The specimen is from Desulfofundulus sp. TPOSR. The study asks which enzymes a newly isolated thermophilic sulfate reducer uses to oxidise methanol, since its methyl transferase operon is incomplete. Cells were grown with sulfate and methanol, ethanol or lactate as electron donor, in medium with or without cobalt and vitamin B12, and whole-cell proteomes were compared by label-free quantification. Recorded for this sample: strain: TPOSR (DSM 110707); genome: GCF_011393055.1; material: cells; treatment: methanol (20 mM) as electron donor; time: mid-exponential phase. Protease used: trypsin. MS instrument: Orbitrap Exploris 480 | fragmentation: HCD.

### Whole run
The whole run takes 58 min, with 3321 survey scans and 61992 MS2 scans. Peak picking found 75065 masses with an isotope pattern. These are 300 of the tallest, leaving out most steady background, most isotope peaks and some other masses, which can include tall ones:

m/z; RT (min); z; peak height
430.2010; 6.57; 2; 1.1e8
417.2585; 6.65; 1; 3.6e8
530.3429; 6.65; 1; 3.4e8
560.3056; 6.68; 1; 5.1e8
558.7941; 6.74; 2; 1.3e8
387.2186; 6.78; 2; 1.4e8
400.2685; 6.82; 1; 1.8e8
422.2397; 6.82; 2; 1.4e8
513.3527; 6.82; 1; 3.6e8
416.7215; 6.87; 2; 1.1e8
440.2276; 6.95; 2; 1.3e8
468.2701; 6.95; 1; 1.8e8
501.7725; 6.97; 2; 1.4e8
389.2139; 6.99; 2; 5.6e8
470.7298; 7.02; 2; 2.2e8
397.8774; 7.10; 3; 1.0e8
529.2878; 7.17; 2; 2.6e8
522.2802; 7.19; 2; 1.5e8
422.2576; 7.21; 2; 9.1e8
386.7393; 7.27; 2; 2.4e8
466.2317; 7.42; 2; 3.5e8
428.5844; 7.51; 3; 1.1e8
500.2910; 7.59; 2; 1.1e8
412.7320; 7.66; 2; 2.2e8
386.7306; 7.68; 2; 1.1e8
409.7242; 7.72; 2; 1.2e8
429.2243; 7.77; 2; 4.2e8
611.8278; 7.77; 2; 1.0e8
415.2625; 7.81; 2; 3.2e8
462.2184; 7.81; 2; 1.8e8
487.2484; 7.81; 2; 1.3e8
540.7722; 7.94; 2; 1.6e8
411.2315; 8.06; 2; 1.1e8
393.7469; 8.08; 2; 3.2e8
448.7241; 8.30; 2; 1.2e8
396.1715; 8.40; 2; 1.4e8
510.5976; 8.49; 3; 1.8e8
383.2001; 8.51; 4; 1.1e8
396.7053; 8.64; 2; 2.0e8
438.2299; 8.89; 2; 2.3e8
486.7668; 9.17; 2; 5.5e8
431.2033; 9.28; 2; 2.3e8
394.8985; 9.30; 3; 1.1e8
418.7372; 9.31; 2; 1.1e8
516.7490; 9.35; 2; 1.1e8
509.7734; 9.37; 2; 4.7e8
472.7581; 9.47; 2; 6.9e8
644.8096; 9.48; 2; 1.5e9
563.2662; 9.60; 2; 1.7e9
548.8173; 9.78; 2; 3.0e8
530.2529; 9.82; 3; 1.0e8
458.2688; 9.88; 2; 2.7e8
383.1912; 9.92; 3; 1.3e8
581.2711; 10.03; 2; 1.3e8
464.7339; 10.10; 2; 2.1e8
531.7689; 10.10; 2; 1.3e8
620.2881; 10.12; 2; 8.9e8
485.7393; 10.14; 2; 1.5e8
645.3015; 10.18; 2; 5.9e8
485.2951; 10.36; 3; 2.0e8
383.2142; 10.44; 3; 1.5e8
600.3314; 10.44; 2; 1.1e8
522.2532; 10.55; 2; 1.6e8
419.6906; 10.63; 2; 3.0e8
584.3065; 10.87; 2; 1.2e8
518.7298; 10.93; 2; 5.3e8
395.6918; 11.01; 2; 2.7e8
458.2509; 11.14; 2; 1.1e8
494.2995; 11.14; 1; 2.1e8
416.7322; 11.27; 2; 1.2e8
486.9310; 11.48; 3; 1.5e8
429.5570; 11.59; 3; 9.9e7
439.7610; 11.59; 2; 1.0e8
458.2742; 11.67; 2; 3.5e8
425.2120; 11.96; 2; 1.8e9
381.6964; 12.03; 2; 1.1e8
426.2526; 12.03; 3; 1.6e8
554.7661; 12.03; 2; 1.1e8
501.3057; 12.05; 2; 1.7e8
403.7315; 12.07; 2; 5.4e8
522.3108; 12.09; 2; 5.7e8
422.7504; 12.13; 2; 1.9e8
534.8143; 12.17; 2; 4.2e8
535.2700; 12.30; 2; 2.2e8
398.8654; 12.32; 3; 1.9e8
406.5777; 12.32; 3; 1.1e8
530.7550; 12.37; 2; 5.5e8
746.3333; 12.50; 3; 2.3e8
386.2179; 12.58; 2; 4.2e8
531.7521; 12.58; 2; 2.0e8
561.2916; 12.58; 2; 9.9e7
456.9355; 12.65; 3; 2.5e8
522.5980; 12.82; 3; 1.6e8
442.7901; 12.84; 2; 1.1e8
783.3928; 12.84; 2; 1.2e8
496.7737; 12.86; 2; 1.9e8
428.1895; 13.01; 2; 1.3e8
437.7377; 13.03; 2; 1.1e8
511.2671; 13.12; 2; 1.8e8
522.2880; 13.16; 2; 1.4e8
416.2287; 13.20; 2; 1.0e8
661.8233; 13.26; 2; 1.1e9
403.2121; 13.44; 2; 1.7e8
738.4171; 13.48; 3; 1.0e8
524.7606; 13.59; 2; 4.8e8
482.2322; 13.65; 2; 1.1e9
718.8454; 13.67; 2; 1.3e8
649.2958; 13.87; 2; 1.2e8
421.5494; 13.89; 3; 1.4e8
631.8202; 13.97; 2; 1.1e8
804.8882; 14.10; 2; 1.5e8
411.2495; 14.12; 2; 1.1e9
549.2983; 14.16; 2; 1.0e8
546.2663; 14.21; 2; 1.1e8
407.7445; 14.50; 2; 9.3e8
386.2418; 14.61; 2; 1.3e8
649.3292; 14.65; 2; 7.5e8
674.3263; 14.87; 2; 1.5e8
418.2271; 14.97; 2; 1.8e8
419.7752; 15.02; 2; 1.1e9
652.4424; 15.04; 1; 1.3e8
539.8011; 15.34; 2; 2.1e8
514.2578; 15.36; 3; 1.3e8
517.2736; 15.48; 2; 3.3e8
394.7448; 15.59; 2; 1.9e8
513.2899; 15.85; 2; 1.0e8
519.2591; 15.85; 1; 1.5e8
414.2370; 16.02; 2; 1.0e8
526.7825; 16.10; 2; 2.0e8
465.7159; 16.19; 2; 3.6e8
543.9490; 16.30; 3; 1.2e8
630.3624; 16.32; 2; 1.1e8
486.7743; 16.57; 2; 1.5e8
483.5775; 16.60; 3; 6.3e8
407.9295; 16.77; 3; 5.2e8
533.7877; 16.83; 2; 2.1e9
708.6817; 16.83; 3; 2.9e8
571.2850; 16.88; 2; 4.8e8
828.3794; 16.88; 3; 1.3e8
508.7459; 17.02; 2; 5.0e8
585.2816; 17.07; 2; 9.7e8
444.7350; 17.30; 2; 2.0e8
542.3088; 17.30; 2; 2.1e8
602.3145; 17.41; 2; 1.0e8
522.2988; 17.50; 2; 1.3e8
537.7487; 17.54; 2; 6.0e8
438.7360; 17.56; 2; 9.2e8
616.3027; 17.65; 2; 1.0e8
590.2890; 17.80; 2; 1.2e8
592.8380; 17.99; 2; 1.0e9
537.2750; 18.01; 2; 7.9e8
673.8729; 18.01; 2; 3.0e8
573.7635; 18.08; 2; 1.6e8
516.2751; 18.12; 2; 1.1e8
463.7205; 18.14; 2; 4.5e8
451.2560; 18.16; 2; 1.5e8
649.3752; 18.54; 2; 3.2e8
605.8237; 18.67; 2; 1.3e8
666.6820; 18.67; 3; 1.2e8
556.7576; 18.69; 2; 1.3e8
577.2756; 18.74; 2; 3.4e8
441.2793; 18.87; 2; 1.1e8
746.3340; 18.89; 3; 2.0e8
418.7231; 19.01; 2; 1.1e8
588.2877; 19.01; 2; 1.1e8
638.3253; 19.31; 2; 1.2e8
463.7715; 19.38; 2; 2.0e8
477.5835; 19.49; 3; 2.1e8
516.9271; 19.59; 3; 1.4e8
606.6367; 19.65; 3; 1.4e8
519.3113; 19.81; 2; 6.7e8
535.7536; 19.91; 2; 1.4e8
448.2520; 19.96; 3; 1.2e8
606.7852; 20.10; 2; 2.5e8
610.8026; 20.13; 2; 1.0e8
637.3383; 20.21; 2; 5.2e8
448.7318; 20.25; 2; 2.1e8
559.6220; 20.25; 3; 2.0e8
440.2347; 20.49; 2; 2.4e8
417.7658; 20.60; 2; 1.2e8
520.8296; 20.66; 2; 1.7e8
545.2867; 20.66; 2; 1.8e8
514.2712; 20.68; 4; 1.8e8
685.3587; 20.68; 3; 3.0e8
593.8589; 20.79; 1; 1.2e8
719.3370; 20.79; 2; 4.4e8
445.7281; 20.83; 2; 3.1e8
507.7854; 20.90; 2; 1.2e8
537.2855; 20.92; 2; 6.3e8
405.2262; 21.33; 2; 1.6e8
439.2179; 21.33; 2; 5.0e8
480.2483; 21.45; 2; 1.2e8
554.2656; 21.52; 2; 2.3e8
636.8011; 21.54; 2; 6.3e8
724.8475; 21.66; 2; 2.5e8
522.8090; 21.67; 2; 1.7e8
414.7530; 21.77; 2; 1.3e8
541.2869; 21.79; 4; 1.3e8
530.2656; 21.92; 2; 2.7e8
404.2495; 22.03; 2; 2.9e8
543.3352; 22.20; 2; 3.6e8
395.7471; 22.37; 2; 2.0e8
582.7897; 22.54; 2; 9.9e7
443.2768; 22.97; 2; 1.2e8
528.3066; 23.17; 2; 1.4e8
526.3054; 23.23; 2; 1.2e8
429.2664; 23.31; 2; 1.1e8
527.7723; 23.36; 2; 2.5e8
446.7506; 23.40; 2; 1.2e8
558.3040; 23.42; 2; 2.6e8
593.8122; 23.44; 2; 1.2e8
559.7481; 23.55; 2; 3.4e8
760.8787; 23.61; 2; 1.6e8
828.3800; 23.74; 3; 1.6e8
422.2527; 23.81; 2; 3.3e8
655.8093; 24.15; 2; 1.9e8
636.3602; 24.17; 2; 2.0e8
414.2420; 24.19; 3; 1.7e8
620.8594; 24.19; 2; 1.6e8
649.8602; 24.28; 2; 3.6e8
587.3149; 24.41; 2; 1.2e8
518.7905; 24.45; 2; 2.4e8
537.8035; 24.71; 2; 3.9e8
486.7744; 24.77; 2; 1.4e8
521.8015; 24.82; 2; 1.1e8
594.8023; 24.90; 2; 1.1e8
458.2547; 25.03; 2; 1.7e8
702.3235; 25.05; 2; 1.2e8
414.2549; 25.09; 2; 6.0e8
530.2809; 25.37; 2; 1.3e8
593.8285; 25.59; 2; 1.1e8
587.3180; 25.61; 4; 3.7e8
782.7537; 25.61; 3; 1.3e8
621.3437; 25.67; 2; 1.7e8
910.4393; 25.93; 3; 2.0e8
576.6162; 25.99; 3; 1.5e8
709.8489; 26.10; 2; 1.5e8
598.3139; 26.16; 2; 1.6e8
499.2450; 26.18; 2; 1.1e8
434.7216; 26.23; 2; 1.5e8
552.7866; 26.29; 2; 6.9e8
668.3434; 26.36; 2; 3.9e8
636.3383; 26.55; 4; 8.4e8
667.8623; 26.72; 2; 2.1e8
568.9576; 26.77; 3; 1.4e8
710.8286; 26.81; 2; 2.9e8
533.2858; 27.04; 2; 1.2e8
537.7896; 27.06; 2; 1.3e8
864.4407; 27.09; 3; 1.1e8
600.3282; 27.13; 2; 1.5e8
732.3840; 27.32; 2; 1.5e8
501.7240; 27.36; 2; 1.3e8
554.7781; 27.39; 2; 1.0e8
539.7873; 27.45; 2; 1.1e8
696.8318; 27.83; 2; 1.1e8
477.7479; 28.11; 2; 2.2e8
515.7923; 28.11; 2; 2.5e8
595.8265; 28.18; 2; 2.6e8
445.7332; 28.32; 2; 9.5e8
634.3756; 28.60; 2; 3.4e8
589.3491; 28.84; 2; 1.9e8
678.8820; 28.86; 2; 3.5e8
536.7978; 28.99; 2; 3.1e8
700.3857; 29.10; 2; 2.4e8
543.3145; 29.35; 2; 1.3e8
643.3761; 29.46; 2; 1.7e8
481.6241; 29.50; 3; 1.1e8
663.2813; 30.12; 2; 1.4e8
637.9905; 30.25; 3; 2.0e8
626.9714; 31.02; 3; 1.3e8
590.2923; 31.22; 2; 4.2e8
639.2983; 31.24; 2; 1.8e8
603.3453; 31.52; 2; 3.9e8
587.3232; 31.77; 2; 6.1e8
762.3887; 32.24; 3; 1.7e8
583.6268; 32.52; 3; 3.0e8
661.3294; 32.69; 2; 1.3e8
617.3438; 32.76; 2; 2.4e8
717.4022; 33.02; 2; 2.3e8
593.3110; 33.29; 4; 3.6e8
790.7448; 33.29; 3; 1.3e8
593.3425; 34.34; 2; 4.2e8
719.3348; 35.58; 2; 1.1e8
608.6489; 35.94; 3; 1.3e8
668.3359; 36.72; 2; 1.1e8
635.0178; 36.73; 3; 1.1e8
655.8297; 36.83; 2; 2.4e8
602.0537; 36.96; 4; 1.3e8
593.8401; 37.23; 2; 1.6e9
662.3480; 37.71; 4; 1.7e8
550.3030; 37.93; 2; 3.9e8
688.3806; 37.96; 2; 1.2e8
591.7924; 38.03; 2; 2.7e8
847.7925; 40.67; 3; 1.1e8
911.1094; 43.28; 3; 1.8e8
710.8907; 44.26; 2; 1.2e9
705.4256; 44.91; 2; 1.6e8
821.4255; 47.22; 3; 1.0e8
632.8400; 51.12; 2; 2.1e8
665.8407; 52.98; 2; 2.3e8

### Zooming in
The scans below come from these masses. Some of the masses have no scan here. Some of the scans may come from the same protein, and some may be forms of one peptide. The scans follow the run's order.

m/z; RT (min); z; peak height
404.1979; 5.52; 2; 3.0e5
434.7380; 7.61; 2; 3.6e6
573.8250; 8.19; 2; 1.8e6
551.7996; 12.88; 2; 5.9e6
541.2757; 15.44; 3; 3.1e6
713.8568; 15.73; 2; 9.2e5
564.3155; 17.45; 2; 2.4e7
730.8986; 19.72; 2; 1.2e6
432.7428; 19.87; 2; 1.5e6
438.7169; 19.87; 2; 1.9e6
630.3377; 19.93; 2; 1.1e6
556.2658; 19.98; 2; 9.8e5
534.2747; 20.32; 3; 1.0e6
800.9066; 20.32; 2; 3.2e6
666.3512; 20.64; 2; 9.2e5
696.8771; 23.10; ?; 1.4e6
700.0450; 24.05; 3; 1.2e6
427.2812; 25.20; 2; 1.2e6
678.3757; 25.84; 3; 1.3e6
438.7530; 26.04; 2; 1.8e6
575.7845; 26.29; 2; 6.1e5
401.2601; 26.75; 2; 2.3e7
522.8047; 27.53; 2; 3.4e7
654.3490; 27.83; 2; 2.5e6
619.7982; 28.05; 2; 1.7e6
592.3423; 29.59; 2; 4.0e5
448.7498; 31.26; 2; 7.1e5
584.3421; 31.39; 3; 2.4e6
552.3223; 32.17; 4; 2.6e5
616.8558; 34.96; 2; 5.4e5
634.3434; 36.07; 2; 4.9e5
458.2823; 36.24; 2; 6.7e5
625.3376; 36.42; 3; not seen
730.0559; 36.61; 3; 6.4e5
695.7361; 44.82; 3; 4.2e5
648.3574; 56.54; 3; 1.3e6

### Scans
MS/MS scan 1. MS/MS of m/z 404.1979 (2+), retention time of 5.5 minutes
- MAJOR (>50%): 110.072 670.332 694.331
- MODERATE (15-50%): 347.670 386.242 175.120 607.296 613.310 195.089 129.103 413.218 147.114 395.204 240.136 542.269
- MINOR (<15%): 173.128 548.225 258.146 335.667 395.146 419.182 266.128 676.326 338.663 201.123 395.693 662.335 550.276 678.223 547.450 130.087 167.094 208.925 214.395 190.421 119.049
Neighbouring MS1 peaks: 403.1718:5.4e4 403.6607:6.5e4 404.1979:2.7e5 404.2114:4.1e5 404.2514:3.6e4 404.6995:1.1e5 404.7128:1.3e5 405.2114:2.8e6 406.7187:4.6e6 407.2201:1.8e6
Call: HGAHTER (prob. 90%)
Source protein: Small ribosomal subunit protein uS19 (rpsS, A0A1M6G877, Desulfofundulus thermosubterraneus)
Peaks accounted for:
* 110.072 = imm. H
* 167.094 = a2
* 175.120 = y1
* 195.089 = b2
* 266.128 = b3
* 335.667 = y6++
* 542.269 = y4
* 613.310 = y5
* 670.332 = y6

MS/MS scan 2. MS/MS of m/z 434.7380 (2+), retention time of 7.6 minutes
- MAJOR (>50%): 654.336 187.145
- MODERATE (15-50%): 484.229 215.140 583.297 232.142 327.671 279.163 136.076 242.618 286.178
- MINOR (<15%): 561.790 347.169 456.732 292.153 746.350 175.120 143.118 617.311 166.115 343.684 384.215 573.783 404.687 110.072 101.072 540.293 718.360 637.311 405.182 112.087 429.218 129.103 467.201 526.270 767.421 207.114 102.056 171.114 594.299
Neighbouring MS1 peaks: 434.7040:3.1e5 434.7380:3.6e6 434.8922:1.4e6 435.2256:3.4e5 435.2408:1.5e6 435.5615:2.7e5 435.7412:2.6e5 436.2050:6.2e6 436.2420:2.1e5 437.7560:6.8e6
Call: TLAVHDGR (prob. 50%) or TIAVHDGR (prob. 50%)
The sequence fits with Ile and with Leu.
Source protein: Small ribosomal subunit protein uS19 (rpsS, A0A1M6G877, Desulfofundulus thermosubterraneus)
Fragments explained for the leading candidate:
* 110.072 = imm. H
* 112.087 = imm. R-NH3
* 143.118 = internal AV-CO
* 171.114 = internal AV
* 175.120 = y1
* 187.145 = a2
* 215.140 = b2
* 232.142 = y2
* 242.618 = y4++
* 286.178 = b3
* 292.153 = y5++
* 327.671 = y6++
* 347.169 = y3
* 384.215 = y7++
* 467.201 = y4-NH3
* 484.229 = y4
* 583.297 = y5
* 637.311 = y6-NH3
* 654.336 = y6
* 767.421 = y7

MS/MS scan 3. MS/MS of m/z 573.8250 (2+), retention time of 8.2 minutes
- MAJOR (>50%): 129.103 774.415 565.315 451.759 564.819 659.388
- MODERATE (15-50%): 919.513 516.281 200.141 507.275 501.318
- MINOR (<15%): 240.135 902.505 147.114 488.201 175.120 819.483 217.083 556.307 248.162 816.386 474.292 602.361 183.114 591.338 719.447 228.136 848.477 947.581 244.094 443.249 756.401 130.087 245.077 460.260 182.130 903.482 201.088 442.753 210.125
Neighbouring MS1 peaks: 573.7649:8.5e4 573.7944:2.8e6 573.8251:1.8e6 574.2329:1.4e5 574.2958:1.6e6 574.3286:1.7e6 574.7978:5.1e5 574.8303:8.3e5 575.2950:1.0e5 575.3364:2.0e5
Call: QVAEKTELTK (prob. 99%)
Source protein: DNA-binding protein HU-beta (SAMN02745219_01013, A0A1M6DV52, Desulfofundulus thermosubterraneus)
Peaks accounted for:
* 129.103 = y1-H2O
* 130.087 = y1-NH3
* 147.114 = y1
* 200.141 = a2
* 210.125 = b2-H2O
* 228.136 = b2
* 248.162 = y2
* 460.260 = y8++
* 556.307 = b5
* 564.819 = precursor-H2O++
* 565.315 = precursor-NH3++
* 591.338 = y5
* 848.477 = y7
* 919.513 = y8

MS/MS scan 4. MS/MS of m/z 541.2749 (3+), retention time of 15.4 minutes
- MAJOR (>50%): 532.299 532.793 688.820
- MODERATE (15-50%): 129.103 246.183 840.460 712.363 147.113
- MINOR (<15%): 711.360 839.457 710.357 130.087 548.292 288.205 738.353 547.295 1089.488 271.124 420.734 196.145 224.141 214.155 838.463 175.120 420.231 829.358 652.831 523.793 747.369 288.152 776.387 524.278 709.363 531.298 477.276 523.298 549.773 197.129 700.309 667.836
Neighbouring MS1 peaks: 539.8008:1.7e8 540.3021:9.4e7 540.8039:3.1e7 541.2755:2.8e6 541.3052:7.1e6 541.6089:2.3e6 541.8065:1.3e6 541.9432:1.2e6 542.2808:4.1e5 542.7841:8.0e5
Call: MRPEGEELRYDVK (prob. 99%)
Source protein: non-specific serine/threonine protein kinase (SAMN02745219_01301, A0A1M6EVT3, Desulfofundulus thermosubterraneus)
Peaks accounted for:
* 129.103 = y1-H2O
* 130.087 = y1-NH3
* 147.113 = y1
* 246.183 = y2
* 271.124 = b2-NH3
* 288.152 = b2
* 524.278 = y4
* 549.773 = b9++
* 667.836 = y11++
* 688.820 = b11++
* 700.309 = b6
* 738.353 = b12++
* 829.358 = b7

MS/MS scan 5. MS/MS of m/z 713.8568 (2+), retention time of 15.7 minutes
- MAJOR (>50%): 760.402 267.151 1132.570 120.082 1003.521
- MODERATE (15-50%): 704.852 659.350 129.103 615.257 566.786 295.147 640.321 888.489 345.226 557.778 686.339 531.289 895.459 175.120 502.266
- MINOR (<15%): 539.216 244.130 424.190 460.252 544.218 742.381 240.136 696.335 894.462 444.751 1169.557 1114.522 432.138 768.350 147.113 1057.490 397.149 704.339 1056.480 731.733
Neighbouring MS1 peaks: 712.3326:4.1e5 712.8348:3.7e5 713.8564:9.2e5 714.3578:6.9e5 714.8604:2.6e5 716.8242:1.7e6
Call: FFEDKTQADVAR (prob. 99%)
Source protein: RNA polymerase sigma factor (SAMN02745219_01978, A0A1M6HDQ1, Desulfofundulus thermosubterraneus)
Peaks accounted for:
* 120.082 = imm. F
* 175.120 = y1
* 244.130 = internal DK
* 267.151 = a2
* 295.147 = b2
* 345.226 = y3
* 424.190 = b3
* 444.751 = y8++
* 460.252 = y4
* 502.266 = y9++
* 531.289 = y5
* 539.216 = b4
* 557.778 = y10-H2O++
* 566.786 = y10++
* 640.321 = y11++
* 659.350 = y6
* 704.852 = precursor-H2O++
* 742.381 = y7-H2O
* 760.402 = y7
* 768.350 = b6
* 888.489 = y8
* 1003.521 = y9
* 1132.570 = y10

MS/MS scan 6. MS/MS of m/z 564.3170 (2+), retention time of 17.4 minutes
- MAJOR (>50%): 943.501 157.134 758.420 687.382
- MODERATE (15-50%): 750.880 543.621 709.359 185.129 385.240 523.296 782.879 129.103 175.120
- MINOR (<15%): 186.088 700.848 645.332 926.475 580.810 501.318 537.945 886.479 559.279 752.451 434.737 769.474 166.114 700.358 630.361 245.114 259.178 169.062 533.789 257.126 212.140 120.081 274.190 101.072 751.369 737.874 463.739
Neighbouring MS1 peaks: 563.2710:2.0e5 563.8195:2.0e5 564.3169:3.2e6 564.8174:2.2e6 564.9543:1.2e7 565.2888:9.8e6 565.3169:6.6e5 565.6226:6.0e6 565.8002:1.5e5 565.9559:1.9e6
Call: AIGQAGENLVR (prob. 99%)
Source protein: Aldehyde:ferredoxin oxidoreductase (SAMN02745219_01158, A0A1M6EA87, Desulfofundulus thermosubterraneus)
Peaks accounted for:
* 101.072 = imm. Q
* 157.134 = a2
* 175.120 = y1
* 185.129 = b2
* 186.088 = internal GQ
* 257.126 = internal GQA
* 274.190 = y2
* 434.737 = y8-H2O++
* 463.739 = y9-NH3++
* 501.318 = y4
* 630.361 = y5
* 687.382 = y6
* 758.420 = y7
* 886.479 = y8
* 926.475 = y9-NH3
* 943.501 = y9

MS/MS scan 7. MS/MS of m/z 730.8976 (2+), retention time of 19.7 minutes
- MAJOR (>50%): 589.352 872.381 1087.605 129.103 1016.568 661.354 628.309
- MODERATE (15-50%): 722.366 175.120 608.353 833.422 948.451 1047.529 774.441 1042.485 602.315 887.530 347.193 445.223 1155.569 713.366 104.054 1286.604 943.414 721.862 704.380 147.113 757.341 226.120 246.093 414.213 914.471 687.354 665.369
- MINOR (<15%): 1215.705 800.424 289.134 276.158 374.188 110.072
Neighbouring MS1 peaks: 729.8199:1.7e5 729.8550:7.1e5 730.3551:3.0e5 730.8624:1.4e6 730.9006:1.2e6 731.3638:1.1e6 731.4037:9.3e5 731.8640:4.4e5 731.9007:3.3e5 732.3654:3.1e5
Call: MNKAELISQVAEK (prob. 99%)
Source protein: DNA-binding protein HU-beta (SAMN02745219_01013, A0A1M6DV52, Desulfofundulus thermosubterraneus)
Peaks accounted for:
* 104.054 = imm. M
* 129.103 = y1-H2O
* 147.113 = y1
* 246.093 = b2
* 276.158 = y2
* 347.193 = y3
* 374.188 = b3
* 445.223 = b4
* 608.353 = y11++
* 661.354 = y6
* 665.369 = y12++
* 687.354 = b6
* 774.441 = y7
* 887.530 = y8
* 1016.568 = y9
* 1087.605 = y10
* 1215.705 = y11

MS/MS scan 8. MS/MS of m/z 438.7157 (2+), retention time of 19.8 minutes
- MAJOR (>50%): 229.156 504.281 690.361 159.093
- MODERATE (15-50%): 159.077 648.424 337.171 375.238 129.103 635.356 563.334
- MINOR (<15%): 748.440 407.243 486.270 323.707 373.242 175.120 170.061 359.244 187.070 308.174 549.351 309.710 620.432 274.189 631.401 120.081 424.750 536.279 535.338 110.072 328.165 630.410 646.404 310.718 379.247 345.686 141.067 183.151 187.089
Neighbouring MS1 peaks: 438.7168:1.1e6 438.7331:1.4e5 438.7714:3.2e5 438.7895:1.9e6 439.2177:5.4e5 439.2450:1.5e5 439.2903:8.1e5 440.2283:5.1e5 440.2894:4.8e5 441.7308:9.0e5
Call: DAWETVR (prob. 98%)
Source protein: Aldehyde:ferredoxin oxidoreductase (SAMN02745219_01158, A0A1M6EA87, Desulfofundulus thermosubterraneus)
Peaks accounted for:
* 159.077 = a2
* 159.093 = imm. W
* 175.120 = y1
* 187.070 = b2
* 274.189 = y2
* 337.171 = y5-NH3++
* 345.686 = y5++
* 375.238 = y3
* 486.270 = y4-H2O
* 504.281 = y4
* 690.361 = y5

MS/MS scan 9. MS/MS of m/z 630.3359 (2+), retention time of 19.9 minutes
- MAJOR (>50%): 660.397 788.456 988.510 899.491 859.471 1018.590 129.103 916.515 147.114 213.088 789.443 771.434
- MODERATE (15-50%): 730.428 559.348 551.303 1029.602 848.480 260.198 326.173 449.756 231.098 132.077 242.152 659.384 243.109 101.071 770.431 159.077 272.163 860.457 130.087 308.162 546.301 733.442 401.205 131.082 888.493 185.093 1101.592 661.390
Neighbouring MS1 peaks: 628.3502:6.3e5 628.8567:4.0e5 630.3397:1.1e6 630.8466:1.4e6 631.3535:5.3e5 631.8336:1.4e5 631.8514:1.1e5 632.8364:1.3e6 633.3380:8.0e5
Call: SAIEEALARGDK (prob. 99%)
Source protein: DNA-binding protein HU-beta (SAMN02745219_01013, A0A1M6DV52, Desulfofundulus thermosubterraneus)
Peaks accounted for:
* 129.103 = y1-H2O
* 130.087 = y1-NH3
* 131.082 = a2
* 147.114 = y1
* 159.077 = b2
* 272.163 = b3
* 401.205 = b4
* 546.301 = y5
* 551.303 = y10++
* 659.384 = y6
* 730.428 = y7
* 859.471 = y8
* 988.510 = y9
* 1101.592 = y10

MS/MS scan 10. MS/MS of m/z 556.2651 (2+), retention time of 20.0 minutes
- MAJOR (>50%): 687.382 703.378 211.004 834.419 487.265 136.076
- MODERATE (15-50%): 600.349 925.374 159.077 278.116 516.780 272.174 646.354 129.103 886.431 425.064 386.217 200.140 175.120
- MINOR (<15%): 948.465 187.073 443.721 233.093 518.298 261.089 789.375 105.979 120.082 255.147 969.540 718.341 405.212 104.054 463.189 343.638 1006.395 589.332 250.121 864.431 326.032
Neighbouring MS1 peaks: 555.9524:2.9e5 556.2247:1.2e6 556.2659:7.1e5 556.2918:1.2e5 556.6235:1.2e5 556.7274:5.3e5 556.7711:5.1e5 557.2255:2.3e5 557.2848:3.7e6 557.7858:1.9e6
Call: YNMGGALTER (prob. 99%)
Source protein: L-lactate oxidase (GFC01_11715, A0A6N7IS66, Desulfofundulus thermobenzoicus)
Peaks accounted for:
* 104.054 = imm. M
* 136.076 = imm. Y
* 175.120 = y1
* 250.121 = a2
* 261.089 = b2-NH3
* 278.116 = b2
* 405.212 = y3
* 518.298 = y4
* 589.332 = y5
* 646.354 = y6
* 703.378 = y7
* 834.419 = y8
* 948.465 = y9

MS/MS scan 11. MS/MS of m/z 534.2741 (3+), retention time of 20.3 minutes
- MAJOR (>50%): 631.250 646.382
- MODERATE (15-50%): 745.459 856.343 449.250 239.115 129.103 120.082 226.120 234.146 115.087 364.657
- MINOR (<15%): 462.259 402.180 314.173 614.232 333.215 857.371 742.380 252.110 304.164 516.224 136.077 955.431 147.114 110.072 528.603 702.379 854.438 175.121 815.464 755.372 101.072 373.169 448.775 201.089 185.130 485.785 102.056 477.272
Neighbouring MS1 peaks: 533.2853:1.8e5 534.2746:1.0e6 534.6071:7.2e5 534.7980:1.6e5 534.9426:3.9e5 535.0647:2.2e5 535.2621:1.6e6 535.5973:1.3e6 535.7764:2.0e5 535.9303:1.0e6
Call: THYNDPQVLAEVSK (prob. 99%)
Source protein: Pyridoxal 5'-phosphate synthase subunit PdxS (pdxS, A0A1M6LG50, Desulfofundulus thermosubterraneus)
Peaks accounted for:
* 101.072 = imm. Q
* 102.056 = imm. E
* 110.072 = imm. H
* 129.103 = y1-H2O
* 136.077 = imm. Y
* 147.114 = y1
* 185.130 = internal LA
* 201.089 = internal AE
* 226.120 = internal PQ
* 234.146 = y2
* 239.115 = b2
* 314.173 = internal LAE
* 333.215 = y3
* 364.657 = b6++
* 402.180 = b3
* 462.259 = y4
* 477.272 = y9-NH3++
* 485.785 = y9++
* 516.224 = b4
* 528.603 = precursor-NH3+++
* 631.250 = b5
* 646.382 = y6
* 955.431 = b8

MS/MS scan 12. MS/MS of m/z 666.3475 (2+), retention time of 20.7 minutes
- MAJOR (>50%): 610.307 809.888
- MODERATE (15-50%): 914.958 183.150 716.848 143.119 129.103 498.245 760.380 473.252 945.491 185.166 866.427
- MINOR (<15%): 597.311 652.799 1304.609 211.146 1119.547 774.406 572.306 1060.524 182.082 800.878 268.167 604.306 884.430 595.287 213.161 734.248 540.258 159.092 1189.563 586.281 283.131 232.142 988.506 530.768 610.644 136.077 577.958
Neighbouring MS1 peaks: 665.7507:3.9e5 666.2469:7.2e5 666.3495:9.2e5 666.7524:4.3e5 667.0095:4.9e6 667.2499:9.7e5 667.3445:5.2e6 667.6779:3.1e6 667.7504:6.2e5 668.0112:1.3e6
Call: VIMDVTTPEQAK (prob. 60%)
Source protein: Pyridoxal 5'-phosphate synthase subunit PdxS (pdxS, A0A1M6LG50, Desulfofundulus thermosubterraneus), if the peptide is right
Peaks accounted for:
* 129.103 = y1-H2O
* 185.166 = a2
* 213.161 = b2
* 572.306 = y5
* 760.380 = b7
* 774.406 = y7
* 988.506 = y9
* 1119.547 = y10

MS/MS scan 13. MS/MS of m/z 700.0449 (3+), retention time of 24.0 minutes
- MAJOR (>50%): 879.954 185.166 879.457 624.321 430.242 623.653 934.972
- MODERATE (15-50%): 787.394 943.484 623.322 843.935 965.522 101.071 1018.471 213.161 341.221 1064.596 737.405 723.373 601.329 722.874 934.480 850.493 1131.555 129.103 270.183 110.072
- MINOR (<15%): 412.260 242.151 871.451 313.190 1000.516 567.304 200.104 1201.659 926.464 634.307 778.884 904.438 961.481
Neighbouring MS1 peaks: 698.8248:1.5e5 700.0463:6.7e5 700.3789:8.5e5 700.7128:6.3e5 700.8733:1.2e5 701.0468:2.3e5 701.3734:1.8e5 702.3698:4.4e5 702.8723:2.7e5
Call: VLQAIENEHVDIIGHPTGR (prob. 99%)
Source protein: DNA-directed DNA polymerase (SAMN02745219_01380, A0A1M6F6J7, Desulfofundulus thermosubterraneus)
Peaks accounted for:
* 101.071 = imm. Q
* 110.072 = imm. H
* 185.166 = a2
* 200.104 = internal QA
* 213.161 = b2
* 242.151 = internal LQ
* 313.190 = internal LQA
* 341.221 = b3
* 412.260 = b4
* 430.242 = y4
* 567.304 = y5
* 601.329 = y11++
* 624.321 = y6
* 722.874 = y13++
* 723.373 = y13++ isotope
* 737.405 = y7
* 778.884 = y14-NH3++
* 787.394 = y14++
* 843.935 = y15++
* 850.493 = y8
* 879.457 = y16++
* 879.954 = y16++ isotope
* 934.480 = y17-H2O++
* 934.972 = y17-NH3++
* 943.484 = y17++
* 965.522 = y9
* 1064.596 = y10
* 1201.659 = y11

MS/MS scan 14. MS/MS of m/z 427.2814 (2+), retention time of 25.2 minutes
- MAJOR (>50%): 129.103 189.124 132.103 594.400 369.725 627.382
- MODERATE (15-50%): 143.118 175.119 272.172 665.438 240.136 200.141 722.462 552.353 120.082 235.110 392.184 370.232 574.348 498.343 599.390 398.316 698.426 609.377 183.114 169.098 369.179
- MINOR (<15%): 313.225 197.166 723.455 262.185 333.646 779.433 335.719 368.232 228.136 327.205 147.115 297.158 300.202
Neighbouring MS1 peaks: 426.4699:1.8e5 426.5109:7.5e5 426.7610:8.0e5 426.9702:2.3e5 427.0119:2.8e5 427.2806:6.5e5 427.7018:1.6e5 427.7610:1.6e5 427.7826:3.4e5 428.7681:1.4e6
Call: KAIIPAAGL (prob. 99%)
Source protein: UTP--glucose-1-phosphate uridylyltransferase (SAMN02745219_02181, A0A1M6I1H1, Desulfofundulus thermosubterraneus)
Peaks accounted for:
* 132.103 = y1
* 183.114 = b2-NH3
* 189.124 = y2
* 200.141 = b2
* 240.136 = internal PAA
* 262.185 = b5++
* 297.158 = internal PAAG
* 313.225 = b3
* 594.400 = b6
* 665.438 = b7
* 722.462 = b8

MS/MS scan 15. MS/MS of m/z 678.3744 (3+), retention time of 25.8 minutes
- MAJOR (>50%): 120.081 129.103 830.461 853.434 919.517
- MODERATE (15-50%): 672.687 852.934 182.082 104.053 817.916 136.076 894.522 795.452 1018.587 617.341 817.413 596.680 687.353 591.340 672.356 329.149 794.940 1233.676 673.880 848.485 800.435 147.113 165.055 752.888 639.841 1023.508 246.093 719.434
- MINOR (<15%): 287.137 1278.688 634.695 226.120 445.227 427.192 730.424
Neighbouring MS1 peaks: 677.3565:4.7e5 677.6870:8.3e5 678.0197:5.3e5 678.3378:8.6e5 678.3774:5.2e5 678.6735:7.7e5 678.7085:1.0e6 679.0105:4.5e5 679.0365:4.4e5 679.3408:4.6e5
Relative to scan 7, this peptide measures about 572.32 Da heavier. The peaks in common include that scan's b2, b4, b6 and y1. Shifted by that mass, divided by the ion's charge: that scan's y2 to 848.485 (y7 here), y3 to 919.517 (y8 here), y6 to 1233.676 (y11 here), y11++ to 894.522 (y16++ here).
Call: MNKAELISQVAEKTELTK (prob. 99%)
Source protein: DNA-binding protein HU-beta (SAMN02745219_01013, A0A1M6DV52, Desulfofundulus thermosubterraneus)
Peaks accounted for:
* 104.053 = imm. M
* 129.103 = y1-H2O
* 147.113 = y1
* 246.093 = b2
* 445.227 = b4
* 591.340 = y5
* 596.680 = y16+++
* 617.341 = y11++
* 634.695 = y17+++
* 672.356 = precursor-H2O+++
* 672.687 = precursor-NH3+++
* 673.880 = y12++
* 687.353 = b6
* 719.434 = y6
* 730.424 = y13++
* 794.940 = y14++
* 800.435 = b7
* 830.461 = y15++
* 848.485 = y7
* 894.522 = y16++
* 919.517 = y8
* 1018.587 = y9
* 1233.676 = y11

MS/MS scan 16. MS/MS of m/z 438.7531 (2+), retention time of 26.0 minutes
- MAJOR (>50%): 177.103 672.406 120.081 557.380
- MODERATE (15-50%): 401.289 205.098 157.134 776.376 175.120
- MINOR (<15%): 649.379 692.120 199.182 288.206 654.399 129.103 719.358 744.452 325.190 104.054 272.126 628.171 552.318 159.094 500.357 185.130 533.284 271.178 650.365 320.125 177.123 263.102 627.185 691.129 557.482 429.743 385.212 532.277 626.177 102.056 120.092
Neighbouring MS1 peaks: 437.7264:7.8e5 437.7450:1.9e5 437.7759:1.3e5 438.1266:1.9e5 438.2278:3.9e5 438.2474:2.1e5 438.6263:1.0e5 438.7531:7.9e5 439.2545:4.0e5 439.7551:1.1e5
Call: GFDGVIIR (prob. 99%)
Source protein: Aldehyde:ferredoxin oxidoreductase (SAMN02745219_01158, A0A1M6EA87, Desulfofundulus thermosubterraneus)
Peaks accounted for:
* 120.081 = imm. F
* 175.120 = y1
* 177.103 = a2
* 205.098 = b2
* 263.102 = internal FD
* 271.178 = y2-NH3
* 272.126 = internal DGV
* 288.206 = y2
* 320.125 = b3
* 385.212 = internal DGVI
* 401.289 = y3
* 429.743 = precursor-H2O++
* 500.357 = y4
* 557.380 = y5
* 654.399 = y6-H2O
* 672.406 = y6

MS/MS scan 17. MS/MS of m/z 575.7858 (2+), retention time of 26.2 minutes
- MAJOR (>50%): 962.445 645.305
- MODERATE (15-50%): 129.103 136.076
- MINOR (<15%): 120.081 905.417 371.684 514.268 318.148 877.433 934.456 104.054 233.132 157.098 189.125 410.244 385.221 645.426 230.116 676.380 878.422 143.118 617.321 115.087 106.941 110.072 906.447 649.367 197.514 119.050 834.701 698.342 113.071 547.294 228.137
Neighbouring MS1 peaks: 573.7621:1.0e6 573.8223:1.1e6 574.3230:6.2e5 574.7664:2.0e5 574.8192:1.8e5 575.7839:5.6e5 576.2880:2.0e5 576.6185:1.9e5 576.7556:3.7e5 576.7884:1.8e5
Call: RLDEMPYGVA (prob. 99%)
Source protein: DNA-directed DNA polymerase (SAMN02745219_01380, A0A1M6F6J7, Desulfofundulus thermosubterraneus)
Peaks accounted for:
* 104.054 = imm. M
* 129.103 = internal GV-CO
* 136.076 = imm. Y
* 157.098 = internal GV
* 189.125 = y2
* 228.137 = y3-H2O
* 318.148 = internal PYG
* 371.684 = b6++
* 385.221 = b3
* 514.268 = b4
* 645.305 = b5
* 877.433 = a7
* 905.417 = b7
* 934.456 = a8
* 962.445 = b8

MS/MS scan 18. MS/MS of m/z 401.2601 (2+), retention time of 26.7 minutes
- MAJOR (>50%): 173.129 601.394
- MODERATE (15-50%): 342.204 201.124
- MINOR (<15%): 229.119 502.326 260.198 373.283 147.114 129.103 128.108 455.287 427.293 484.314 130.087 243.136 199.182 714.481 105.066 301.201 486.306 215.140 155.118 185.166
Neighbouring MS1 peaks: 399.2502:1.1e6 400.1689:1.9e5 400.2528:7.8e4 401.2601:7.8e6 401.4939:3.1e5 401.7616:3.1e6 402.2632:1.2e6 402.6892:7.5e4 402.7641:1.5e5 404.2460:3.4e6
Call: SIVELIK (prob. 99%)
Source protein: 4Fe-4S ferredoxin (GFC01_12485, A0A6N7ISG1, Desulfofundulus thermobenzoicus)
Peaks accounted for:
* 129.103 = y1-H2O
* 130.087 = y1-NH3
* 147.114 = y1
* 173.129 = a2
* 201.124 = b2
* 215.140 = internal EL-CO
* 229.119 = internal VE
* 243.136 = internal EL
* 260.198 = y2
* 301.201 = y5++
* 342.204 = internal IVE
* 373.283 = y3
* 455.287 = internal IVEL
* 484.314 = y4-H2O
* 502.326 = y4
* 601.394 = y5
* 714.481 = y6

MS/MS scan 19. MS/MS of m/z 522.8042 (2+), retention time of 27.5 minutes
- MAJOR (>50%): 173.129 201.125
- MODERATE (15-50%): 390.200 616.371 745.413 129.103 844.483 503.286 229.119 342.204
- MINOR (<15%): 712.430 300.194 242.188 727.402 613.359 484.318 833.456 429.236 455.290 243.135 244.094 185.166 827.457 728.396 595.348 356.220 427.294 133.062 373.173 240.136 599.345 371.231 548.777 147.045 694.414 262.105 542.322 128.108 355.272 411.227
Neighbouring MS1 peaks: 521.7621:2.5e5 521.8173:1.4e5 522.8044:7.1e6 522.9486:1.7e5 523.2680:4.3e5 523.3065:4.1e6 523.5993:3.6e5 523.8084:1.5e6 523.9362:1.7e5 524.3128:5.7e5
Against scan 18, the neutral mass is about 243.09 Da heavier. Recurring here: scan 18's b2. Shifted by that mass: that scan's y1 to 390.200 (y3 here), y2 to 503.286 (y4 here), y3 to 616.371 (y5 here), y4 to 745.413 (y6 here), y5 to 844.483 (y7 here).
Call: SIVELIKEN (prob. 99%)
Source protein: 4Fe-4S ferredoxin (GFC01_12485, A0A6N7ISG1, Desulfofundulus thermobenzoicus)
Peaks accounted for:
* 133.062 = y1
* 173.129 = a2
* 201.125 = b2
* 229.119 = internal VE
* 242.188 = internal IK
* 243.135 = internal EL
* 244.094 = y2-H2O
* 262.105 = y2
* 300.194 = b3
* 342.204 = internal IVE
* 355.272 = internal LIK
* 356.220 = internal ELI
* 371.231 = internal IKE
* 373.173 = y3-NH3
* 390.200 = y3
* 411.227 = b4-H2O
* 429.236 = b4
* 455.290 = internal IVEL
* 484.318 = internal ELIK
* 503.286 = y4
* 542.322 = b5
* 599.345 = y5-NH3
* 616.371 = y5
* 727.402 = y6-H2O
* 745.413 = y6
* 827.457 = y7-NH3
* 844.483 = y7

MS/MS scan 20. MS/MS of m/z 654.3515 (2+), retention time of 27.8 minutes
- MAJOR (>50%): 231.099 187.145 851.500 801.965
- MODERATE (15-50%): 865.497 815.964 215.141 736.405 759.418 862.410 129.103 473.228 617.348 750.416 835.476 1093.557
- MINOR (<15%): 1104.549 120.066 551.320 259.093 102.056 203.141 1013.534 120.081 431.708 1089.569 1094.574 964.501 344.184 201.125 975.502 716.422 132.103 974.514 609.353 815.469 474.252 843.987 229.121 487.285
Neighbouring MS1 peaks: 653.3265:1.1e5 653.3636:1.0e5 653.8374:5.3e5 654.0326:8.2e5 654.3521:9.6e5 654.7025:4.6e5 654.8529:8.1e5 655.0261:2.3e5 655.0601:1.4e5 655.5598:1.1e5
Call: TLEEVGQKFGVT (prob. 99%)
Source protein: RNA polymerase sigma factor SigA (sigA, A0A1M6A647, Desulfofundulus thermosubterraneus)
Peaks accounted for:
* 102.056 = y1-H2O
* 120.066 = y1
* 120.081 = imm. F
* 187.145 = a2
* 201.125 = y2-H2O
* 215.141 = b2
* 344.184 = b3
* 473.228 = b4
* 474.252 = y9-NH3++
* 551.320 = y5
* 736.405 = y7
* 835.476 = y8
* 1089.569 = b10
* 1093.557 = y10

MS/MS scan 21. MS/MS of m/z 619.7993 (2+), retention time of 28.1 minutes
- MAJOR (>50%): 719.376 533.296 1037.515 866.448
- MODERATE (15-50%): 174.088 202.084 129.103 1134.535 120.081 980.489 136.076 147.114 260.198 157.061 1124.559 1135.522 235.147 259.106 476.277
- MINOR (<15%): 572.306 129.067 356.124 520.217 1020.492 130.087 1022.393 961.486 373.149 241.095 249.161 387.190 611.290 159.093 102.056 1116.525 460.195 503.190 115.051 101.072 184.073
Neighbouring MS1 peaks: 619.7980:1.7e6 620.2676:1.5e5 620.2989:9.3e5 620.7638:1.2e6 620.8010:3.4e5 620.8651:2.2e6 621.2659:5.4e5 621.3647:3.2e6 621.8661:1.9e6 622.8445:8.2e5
Call: NSGNFWGSELK (prob. 99%)
Source protein: Aldehyde:ferredoxin oxidoreductase (SAMN02745219_01158, A0A1M6EA87, Desulfofundulus thermosubterraneus)
Peaks accounted for:
* 102.056 = imm. E
* 120.081 = imm. F
* 129.103 = y1-H2O
* 130.087 = y1-NH3
* 147.114 = y1
* 159.093 = imm. W
* 174.088 = a2
* 184.073 = b2-H2O
* 202.084 = b2
* 241.095 = b3-H2O
* 259.106 = b3
* 260.198 = y2
* 356.124 = b4-NH3
* 373.149 = b4
* 387.190 = internal GSEL
* 476.277 = y4
* 503.190 = b5-NH3
* 520.217 = b5
* 533.296 = y5
* 611.290 = precursor-NH3++
* 719.376 = y6
* 866.448 = y7
* 980.489 = y8
* 1020.492 = y9-NH3
* 1037.515 = y9
* 1124.559 = y10

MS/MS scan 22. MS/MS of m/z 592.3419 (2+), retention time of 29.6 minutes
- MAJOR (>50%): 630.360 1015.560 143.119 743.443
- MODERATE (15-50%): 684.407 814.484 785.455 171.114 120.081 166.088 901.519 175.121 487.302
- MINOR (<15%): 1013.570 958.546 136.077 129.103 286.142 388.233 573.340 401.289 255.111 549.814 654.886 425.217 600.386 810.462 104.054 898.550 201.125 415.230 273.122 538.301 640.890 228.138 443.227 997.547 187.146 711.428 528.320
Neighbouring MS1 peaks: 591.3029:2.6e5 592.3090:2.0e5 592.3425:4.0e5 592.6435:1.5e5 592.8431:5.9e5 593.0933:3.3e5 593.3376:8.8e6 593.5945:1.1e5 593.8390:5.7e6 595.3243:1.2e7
Call: GIDITPAEVIR (prob. 99%)
Source protein: Aldehyde:ferredoxin oxidoreductase (SAMN02745219_01158, A0A1M6EA87, Desulfofundulus thermosubterraneus)
Peaks accounted for:
* 143.119 = a2
* 171.114 = b2
* 175.121 = y1
* 286.142 = b3
* 684.407 = y6
* 785.455 = y7
* 898.550 = y8
* 1013.570 = y9

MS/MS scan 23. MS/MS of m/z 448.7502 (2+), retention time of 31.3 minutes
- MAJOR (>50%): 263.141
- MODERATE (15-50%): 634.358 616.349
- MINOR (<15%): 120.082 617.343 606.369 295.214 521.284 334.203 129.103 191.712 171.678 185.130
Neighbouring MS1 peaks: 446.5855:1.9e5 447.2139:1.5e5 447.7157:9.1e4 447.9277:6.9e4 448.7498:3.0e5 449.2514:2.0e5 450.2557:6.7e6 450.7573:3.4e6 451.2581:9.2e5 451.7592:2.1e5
Call: KAIFSSPF (prob. 55%)
Source protein: Aldehyde:ferredoxin oxidoreductase (SAMN02745219_01158, A0A1M6EA87, Desulfofundulus thermosubterraneus), if the peptide is right
Peaks accounted for:
* 120.082 = imm. F
* 185.130 = internal AI
* 263.141 = y2
* 295.214 = b3-H2O
* 616.349 = b6-H2O
* 634.358 = b6

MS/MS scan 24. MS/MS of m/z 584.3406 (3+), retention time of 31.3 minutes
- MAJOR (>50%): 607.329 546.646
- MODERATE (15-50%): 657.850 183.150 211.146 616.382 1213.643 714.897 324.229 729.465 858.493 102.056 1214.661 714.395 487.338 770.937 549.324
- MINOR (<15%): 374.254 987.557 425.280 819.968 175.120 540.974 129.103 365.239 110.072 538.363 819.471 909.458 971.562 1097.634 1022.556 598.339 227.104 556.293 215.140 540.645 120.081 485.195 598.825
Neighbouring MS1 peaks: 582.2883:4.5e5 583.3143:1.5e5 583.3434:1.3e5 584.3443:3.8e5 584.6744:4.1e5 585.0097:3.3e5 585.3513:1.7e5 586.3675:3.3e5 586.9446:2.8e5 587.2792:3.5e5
Call: IPLLTPEEEIELAKR (prob. 99%)
Source protein: RNA polymerase sigma factor SigA (sigA, A0A1M6A647, Desulfofundulus thermosubterraneus)
Peaks accounted for:
* 102.056 = imm. E
* 175.120 = y1
* 183.150 = a2
* 211.146 = b2
* 215.140 = internal LT
* 227.104 = internal PE
* 324.229 = b3
* 365.239 = y6++
* 374.254 = y3
* 425.280 = internal PLLT
* 487.338 = y4
* 538.363 = b5
* 546.646 = y14+++
* 607.329 = y10++
* 616.382 = y5
* 657.850 = y11++
* 714.395 = y12++
* 714.897 = y12++ isotope
* 729.465 = y6
* 770.937 = y13++
* 819.471 = y14++
* 819.968 = y14++ isotope
* 987.557 = y8
* 1022.556 = b9
* 1213.643 = y10

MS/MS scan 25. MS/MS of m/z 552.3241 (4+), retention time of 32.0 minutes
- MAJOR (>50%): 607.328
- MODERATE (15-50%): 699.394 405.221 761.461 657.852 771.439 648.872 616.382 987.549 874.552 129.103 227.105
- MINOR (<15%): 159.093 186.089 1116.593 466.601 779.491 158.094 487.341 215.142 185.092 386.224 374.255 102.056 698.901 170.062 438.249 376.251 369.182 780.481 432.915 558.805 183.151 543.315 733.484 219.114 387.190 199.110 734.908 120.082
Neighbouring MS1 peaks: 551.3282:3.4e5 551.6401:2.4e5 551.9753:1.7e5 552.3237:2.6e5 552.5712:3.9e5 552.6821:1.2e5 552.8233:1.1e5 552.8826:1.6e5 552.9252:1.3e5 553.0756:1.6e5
Compared with scan 24, this peptide measures about 455.27 Da heavier. Shared peaks include scan 24's y3, y4, y5, y8, y10++ and y11++. Shifted by that mass: scan 24's b3 to 779.491 (b7 here).
Call: EIGRIPLLTPEEEIELAKR (prob. 90%)
Source protein: RNA polymerase sigma factor SigA (sigA, A0A1M6A647, Desulfofundulus thermosubterraneus)
Peaks accounted for:
* 102.056 = a1
* 158.094 = y1-NH3
* 199.110 = internal TP
* 215.142 = a2
* 227.105 = internal PE
* 374.255 = y3
* 405.221 = y10+++
* 438.249 = b4-H2O
* 487.341 = y4
* 558.805 = y9++
* 607.328 = y10++
* 616.382 = y5
* 657.852 = y11++
* 761.461 = b7-H2O
* 779.491 = b7
* 874.552 = b8-H2O
* 987.549 = y8
* 1116.593 = y9

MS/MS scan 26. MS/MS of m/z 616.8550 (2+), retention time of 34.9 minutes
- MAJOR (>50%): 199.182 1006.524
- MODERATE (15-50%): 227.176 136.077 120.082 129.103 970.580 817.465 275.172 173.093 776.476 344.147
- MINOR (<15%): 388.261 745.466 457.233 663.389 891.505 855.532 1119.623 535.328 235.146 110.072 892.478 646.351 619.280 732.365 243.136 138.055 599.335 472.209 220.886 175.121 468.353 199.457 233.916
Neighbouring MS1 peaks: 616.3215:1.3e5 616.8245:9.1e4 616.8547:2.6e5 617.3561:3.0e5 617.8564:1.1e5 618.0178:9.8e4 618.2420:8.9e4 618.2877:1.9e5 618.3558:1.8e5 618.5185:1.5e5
Call: LIDDIQFLAGK (prob. 90%)
Source protein: Chromosomal replication initiator protein DnaA (dnaA, A0A1M6D235, Desulfofundulus thermosubterraneus)
Peaks accounted for:
* 120.082 = imm. F
* 129.103 = y1-H2O
* 199.182 = a2
* 227.176 = b2
* 275.172 = y3
* 344.147 = internal IDD
* 388.261 = y4
* 457.233 = b4
* 472.209 = internal DDIQ
* 535.328 = y5
* 646.351 = y6-NH3
* 663.389 = y6
* 776.476 = y7
* 891.505 = y8
* 1006.524 = y9
* 1119.623 = y10

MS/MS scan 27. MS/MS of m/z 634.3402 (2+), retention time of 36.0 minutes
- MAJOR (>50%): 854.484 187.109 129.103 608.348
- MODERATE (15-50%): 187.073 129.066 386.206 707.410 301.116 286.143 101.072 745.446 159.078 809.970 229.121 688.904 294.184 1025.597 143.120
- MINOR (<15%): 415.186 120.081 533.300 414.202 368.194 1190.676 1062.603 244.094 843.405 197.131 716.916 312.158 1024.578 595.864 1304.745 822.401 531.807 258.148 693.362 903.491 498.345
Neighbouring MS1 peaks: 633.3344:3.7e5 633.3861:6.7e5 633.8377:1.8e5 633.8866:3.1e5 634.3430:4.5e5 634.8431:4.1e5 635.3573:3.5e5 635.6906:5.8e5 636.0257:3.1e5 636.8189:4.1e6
Call: GADGIFVGSGIFK (prob. 99%)
Source protein: Pyridoxal 5'-phosphate synthase subunit PdxS (pdxS, A0A1M6LG50, Desulfofundulus thermosubterraneus)
Peaks accounted for:
* 101.072 = a2
* 120.081 = imm. F
* 129.066 = b2
* 129.103 = y1-H2O
* 159.078 = internal AD-CO
* 187.073 = internal AD
* 244.094 = b3
* 258.148 = internal SGI
* 286.143 = internal DGI
* 294.184 = y2
* 301.116 = b4
* 386.206 = a5
* 414.202 = b5
* 608.348 = y6
* 707.410 = y7
* 843.405 = b10-H2O
* 854.484 = y8

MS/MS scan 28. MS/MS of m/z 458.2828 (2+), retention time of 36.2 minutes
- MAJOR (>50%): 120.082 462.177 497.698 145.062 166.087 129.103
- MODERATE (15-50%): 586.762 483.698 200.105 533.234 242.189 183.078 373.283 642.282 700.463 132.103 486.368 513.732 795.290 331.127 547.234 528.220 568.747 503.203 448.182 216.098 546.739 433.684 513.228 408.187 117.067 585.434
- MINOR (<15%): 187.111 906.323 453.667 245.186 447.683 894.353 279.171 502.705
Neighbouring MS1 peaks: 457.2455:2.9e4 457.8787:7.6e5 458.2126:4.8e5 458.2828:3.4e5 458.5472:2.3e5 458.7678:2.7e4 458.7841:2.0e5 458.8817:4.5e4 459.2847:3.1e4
Call: SGADVLKLL (prob. 99%)
Source protein: L-lactate oxidase (GFC01_11715, A0A6N7IS66, Desulfofundulus thermobenzoicus)
Peaks accounted for:
* 117.067 = a2
* 132.103 = y1
* 145.062 = b2
* 216.098 = b3
* 245.186 = y2
* 331.127 = b4
* 373.283 = y3
* 486.368 = y4
* 585.434 = y5
* 700.463 = y6

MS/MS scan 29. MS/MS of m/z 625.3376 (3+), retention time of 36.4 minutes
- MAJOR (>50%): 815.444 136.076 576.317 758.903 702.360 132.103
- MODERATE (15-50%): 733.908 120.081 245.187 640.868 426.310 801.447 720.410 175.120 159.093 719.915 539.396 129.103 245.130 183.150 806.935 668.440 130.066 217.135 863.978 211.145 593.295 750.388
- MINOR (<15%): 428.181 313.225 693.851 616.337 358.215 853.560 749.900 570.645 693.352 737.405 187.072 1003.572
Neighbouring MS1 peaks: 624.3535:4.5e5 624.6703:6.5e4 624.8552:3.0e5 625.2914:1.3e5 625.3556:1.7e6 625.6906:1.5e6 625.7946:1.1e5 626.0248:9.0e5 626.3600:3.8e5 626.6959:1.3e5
Call: FPLLGDEEMRELLRR (prob. 90%)
Source protein: RNA polymerase sigma factor (SAMN02745219_01978, A0A1M6HDQ1, Desulfofundulus thermosubterraneus)
Peaks accounted for:
* 120.081 = imm. F
* 175.120 = y1
* 217.135 = a2
* 245.130 = b2
* 358.215 = b3
* 576.317 = y14+++
* 616.337 = y9++
* 693.352 = y11-H2O++
* 693.851 = y11-NH3++
* 702.360 = y11++
* 749.900 = y12-H2O++
* 750.388 = y12-NH3++
* 758.903 = y12++
* 806.935 = y13-NH3++
* 815.444 = y13++
* 863.978 = y14++

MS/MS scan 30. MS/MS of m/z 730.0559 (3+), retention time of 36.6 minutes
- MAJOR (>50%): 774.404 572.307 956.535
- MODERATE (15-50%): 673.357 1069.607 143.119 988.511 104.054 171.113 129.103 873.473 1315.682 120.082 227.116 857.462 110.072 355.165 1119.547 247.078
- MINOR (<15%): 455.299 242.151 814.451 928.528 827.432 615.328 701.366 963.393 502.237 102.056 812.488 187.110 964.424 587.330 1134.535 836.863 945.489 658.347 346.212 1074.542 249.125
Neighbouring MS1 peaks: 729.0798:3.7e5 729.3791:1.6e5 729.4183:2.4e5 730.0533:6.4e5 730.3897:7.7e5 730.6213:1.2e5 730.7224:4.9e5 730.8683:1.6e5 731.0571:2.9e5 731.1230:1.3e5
Call: GLAEMLKGGVIMDVTTPEQAK (prob. 99%)
Source protein: Pyridoxal 5'-phosphate synthase subunit PdxS (pdxS, A0A1M6LG50, Desulfofundulus thermosubterraneus)
Peaks accounted for:
* 102.056 = imm. E
* 104.054 = imm. M
* 129.103 = y1-H2O
* 143.119 = a2
* 171.113 = b2
* 242.151 = b3
* 247.078 = internal MD
* 346.212 = y3
* 355.165 = internal PEQ
* 502.237 = b5
* 572.307 = y5
* 587.330 = a6
* 615.328 = b6
* 658.347 = b13++
* 673.357 = y6
* 774.404 = y7
* 857.462 = b9
* 873.473 = y8
* 956.535 = b10
* 988.511 = y9
* 1069.607 = b11
* 1119.547 = y10
* 1315.682 = b13

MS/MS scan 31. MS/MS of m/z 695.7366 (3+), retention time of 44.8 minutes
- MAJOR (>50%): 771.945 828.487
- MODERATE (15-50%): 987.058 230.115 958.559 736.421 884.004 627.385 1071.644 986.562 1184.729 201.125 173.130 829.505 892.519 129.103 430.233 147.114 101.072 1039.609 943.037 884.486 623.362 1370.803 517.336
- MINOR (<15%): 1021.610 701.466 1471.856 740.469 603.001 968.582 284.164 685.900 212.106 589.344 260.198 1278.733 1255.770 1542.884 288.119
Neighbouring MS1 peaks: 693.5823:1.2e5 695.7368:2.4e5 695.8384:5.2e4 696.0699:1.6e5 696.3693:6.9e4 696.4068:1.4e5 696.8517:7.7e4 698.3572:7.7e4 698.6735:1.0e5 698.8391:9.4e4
Call: ISTQLATDALLEQAIKEIK (prob. 99%)
Source protein: Chromosomal replication initiator protein DnaA (dnaA, A0A1M6D235, Desulfofundulus thermosubterraneus)
Peaks accounted for:
* 101.072 = imm. Q
* 129.103 = y1-H2O
* 147.114 = y1
* 173.130 = a2
* 201.125 = b2
* 212.106 = internal TQ-H2O
* 230.115 = internal TQ
* 260.198 = y2
* 284.164 = b3-H2O
* 288.119 = internal ATD
* 430.233 = b4
* 517.336 = y4
* 685.900 = y12++
* 701.466 = y6
* 736.421 = y13++
* 771.945 = y14++
* 828.487 = y15++
* 829.505 = y7
* 884.004 = y16-NH3++
* 892.519 = y16++
* 943.037 = y17++
* 958.559 = y8
* 986.562 = y18++
* 987.058 = y18++ isotope
* 1071.644 = y9
* 1184.729 = y10
* 1255.770 = y11
* 1370.803 = y12
* 1471.856 = y13
* 1542.884 = y14

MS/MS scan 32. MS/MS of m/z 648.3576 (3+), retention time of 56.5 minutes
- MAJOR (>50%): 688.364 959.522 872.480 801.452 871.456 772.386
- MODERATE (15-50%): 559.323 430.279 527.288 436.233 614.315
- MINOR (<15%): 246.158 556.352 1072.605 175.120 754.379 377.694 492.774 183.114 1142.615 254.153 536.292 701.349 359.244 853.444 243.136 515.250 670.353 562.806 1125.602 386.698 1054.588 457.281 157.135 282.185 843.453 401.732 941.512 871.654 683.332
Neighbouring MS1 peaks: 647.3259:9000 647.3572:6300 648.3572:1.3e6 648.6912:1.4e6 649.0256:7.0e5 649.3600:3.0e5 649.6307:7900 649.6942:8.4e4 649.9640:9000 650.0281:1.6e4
Call: DAEKAVSAVLSAIEEALAR (prob. 99%)
Source protein: DNA-binding protein HU-beta (SAMN02745219_01013, A0A1M6DV52, Desulfofundulus thermosubterraneus)
Peaks accounted for:
* 175.120 = y1
* 243.136 = internal IE
* 246.158 = y2
* 359.244 = y3
* 377.694 = b8-H2O++
* 386.698 = b8++
* 430.279 = y4
* 436.233 = b9++
* 492.774 = b10++
* 515.250 = b5
* 527.288 = b11-H2O++
* 536.292 = b11++
* 559.323 = y5
* 562.806 = b12-H2O++
* 614.315 = b6
* 670.353 = y6-H2O
* 688.364 = y6
* 701.349 = b7
* 754.379 = b8-H2O
* 772.386 = b8
* 801.452 = y7
* 853.444 = b9-H2O
* 871.456 = b9
* 872.480 = y8
* 941.512 = y9-H2O
* 959.522 = y9
* 1054.588 = y10-H2O
* 1072.605 = y10
* 1142.615 = b12

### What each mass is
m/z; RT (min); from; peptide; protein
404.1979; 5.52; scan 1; HGAHTER; rpsS
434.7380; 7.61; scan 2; TLAVHDGR (I or L uncertain); rpsS
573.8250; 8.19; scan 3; QVAEKTELTK; DNA-binding protein HU-beta (A0A1M6DV52)
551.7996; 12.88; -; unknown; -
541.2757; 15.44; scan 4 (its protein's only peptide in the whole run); MRPEGEELRYDVK; non-specific serine/threonine protein kinase (A0A1M6EVT3) (rests on one peptide)
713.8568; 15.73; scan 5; FFEDKTQADVAR; RNA polymerase sigma factor (A0A1M6HDQ1)
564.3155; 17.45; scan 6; AIGQAGENLVR; Aldehyde:ferredoxin oxidoreductase (A0A1M6EA87)
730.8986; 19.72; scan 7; MNKAELISQVAEK; DNA-binding protein HU-beta (A0A1M6DV52)
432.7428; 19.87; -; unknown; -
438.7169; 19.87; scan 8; DAWETVR; Aldehyde:ferredoxin oxidoreductase (A0A1M6EA87)
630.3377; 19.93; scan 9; SAIEEALARGDK; DNA-binding protein HU-beta (A0A1M6DV52)
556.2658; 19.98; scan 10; YNMGGALTER; L-lactate oxidase (A0A6N7IS66)
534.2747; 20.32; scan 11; THYNDPQVLAEVSK; pdxS
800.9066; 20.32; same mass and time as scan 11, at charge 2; THYNDPQVLAEVSK; pdxS
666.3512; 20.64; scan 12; VIMDVTTPEQAK (uncertain); pdxS, if the peptide is right
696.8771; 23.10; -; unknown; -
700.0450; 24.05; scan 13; VLQAIENEHVDIIGHPTGR; DNA-directed DNA polymerase (A0A1M6F6J7)
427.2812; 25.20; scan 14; KAIIPAAGL; UTP--glucose-1-phosphate uridylyltransferase (A0A1M6I1H1)
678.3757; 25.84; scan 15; MNKAELISQVAEKTELTK; DNA-binding protein HU-beta (A0A1M6DV52)
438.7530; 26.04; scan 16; GFDGVIIR; Aldehyde:ferredoxin oxidoreductase (A0A1M6EA87)
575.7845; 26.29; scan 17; RLDEMPYGVA; DNA-directed DNA polymerase (A0A1M6F6J7)
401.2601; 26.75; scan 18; SIVELIK; 4Fe-4S ferredoxin (A0A6N7ISG1)
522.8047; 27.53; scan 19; SIVELIKEN; 4Fe-4S ferredoxin (A0A6N7ISG1)
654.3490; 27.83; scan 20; TLEEVGQKFGVT; sigA
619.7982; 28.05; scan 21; NSGNFWGSELK; Aldehyde:ferredoxin oxidoreductase (A0A1M6EA87)
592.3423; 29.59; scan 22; GIDITPAEVIR; Aldehyde:ferredoxin oxidoreductase (A0A1M6EA87)
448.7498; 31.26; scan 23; KAIFSSPF (uncertain); Aldehyde:ferredoxin oxidoreductase (A0A1M6EA87), if the peptide is right
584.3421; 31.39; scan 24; IPLLTPEEEIELAKR; sigA
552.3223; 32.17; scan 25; EIGRIPLLTPEEEIELAKR; sigA
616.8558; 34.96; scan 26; LIDDIQFLAGK; dnaA
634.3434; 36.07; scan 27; GADGIFVGSGIFK; pdxS
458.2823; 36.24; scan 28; SGADVLKLL; L-lactate oxidase (A0A6N7IS66)
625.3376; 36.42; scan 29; FPLLGDEEMRELLRR; RNA polymerase sigma factor (A0A1M6HDQ1)
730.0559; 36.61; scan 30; GLAEMLKGGVIMDVTTPEQAK; pdxS
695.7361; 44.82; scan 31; ISTQLATDALLEQAIKEIK; dnaA
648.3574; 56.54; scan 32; DAEKAVSAVLSAIEEALAR; DNA-binding protein HU-beta (A0A1M6DV52)

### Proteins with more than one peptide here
- Scans 1 and 2: 2 peptides of Small ribosomal subunit protein uS19 (rpsS, A0A1M6G877, Desulfofundulus thermosubterraneus). These scans cover residues 48-55 and 83-89 of its 94 residues.
- Scans 3, 7, 9, 15 and 32: 5 peptides of DNA-binding protein HU-beta (SAMN02745219_01013, A0A1M6DV52, Desulfofundulus thermosubterraneus). These scans cover residues 1-18 and 20-41 of its 92 residues.
- Scans 5 and 29: 2 peptides of RNA polymerase sigma factor (SAMN02745219_01978, A0A1M6HDQ1, Desulfofundulus thermosubterraneus). These scans cover residues 13-27 and 219-230 of its 260 residues.
- Scans 6, 8, 16, 21 and 22: 5 peptides of Aldehyde:ferredoxin oxidoreductase (SAMN02745219_01158, A0A1M6EA87, Desulfofundulus thermosubterraneus). These scans cover residues 93-103, 106-113, 141-147, 162-172 and 548-558 of its 650 residues. Scan 23 may belong here too.
- Scans 10 and 28: 2 peptides of L-lactate oxidase (GFC01_11715, A0A6N7IS66, Desulfofundulus thermobenzoicus). These scans cover residues 93-102 and 272-280 of its 343 residues.
- Scans 11, 27 and 30: 3 peptides of Pyridoxal 5'-phosphate synthase subunit PdxS (pdxS, A0A1M6LG50, Desulfofundulus thermosubterraneus). These scans cover residues 12-32, 228-240 and 256-269 of its 294 residues. Scan 12 may belong here too.
- Scans 13 and 17: 2 peptides of DNA-directed DNA polymerase (SAMN02745219_01380, A0A1M6F6J7, Desulfofundulus thermosubterraneus). These scans cover residues 473-491 and 554-563 of its 593 residues.
- Scans 18 and 19: 2 peptides of 4Fe-4S ferredoxin (GFC01_12485, A0A6N7ISG1, Desulfofundulus thermobenzoicus). These scans cover residues 82-90 of its 315 residues.
- Scans 20, 24 and 25: 3 peptides of RNA polymerase sigma factor SigA (sigA, A0A1M6A647, Desulfofundulus thermosubterraneus). These scans cover residues 100-118 and 323-334 of its 363 residues.
- Scans 26 and 31: 2 peptides of Chromosomal replication initiator protein DnaA (dnaA, A0A1M6D235, Desulfofundulus thermosubterraneus). These scans cover residues 209-219 and 421-439 of its 446 residues.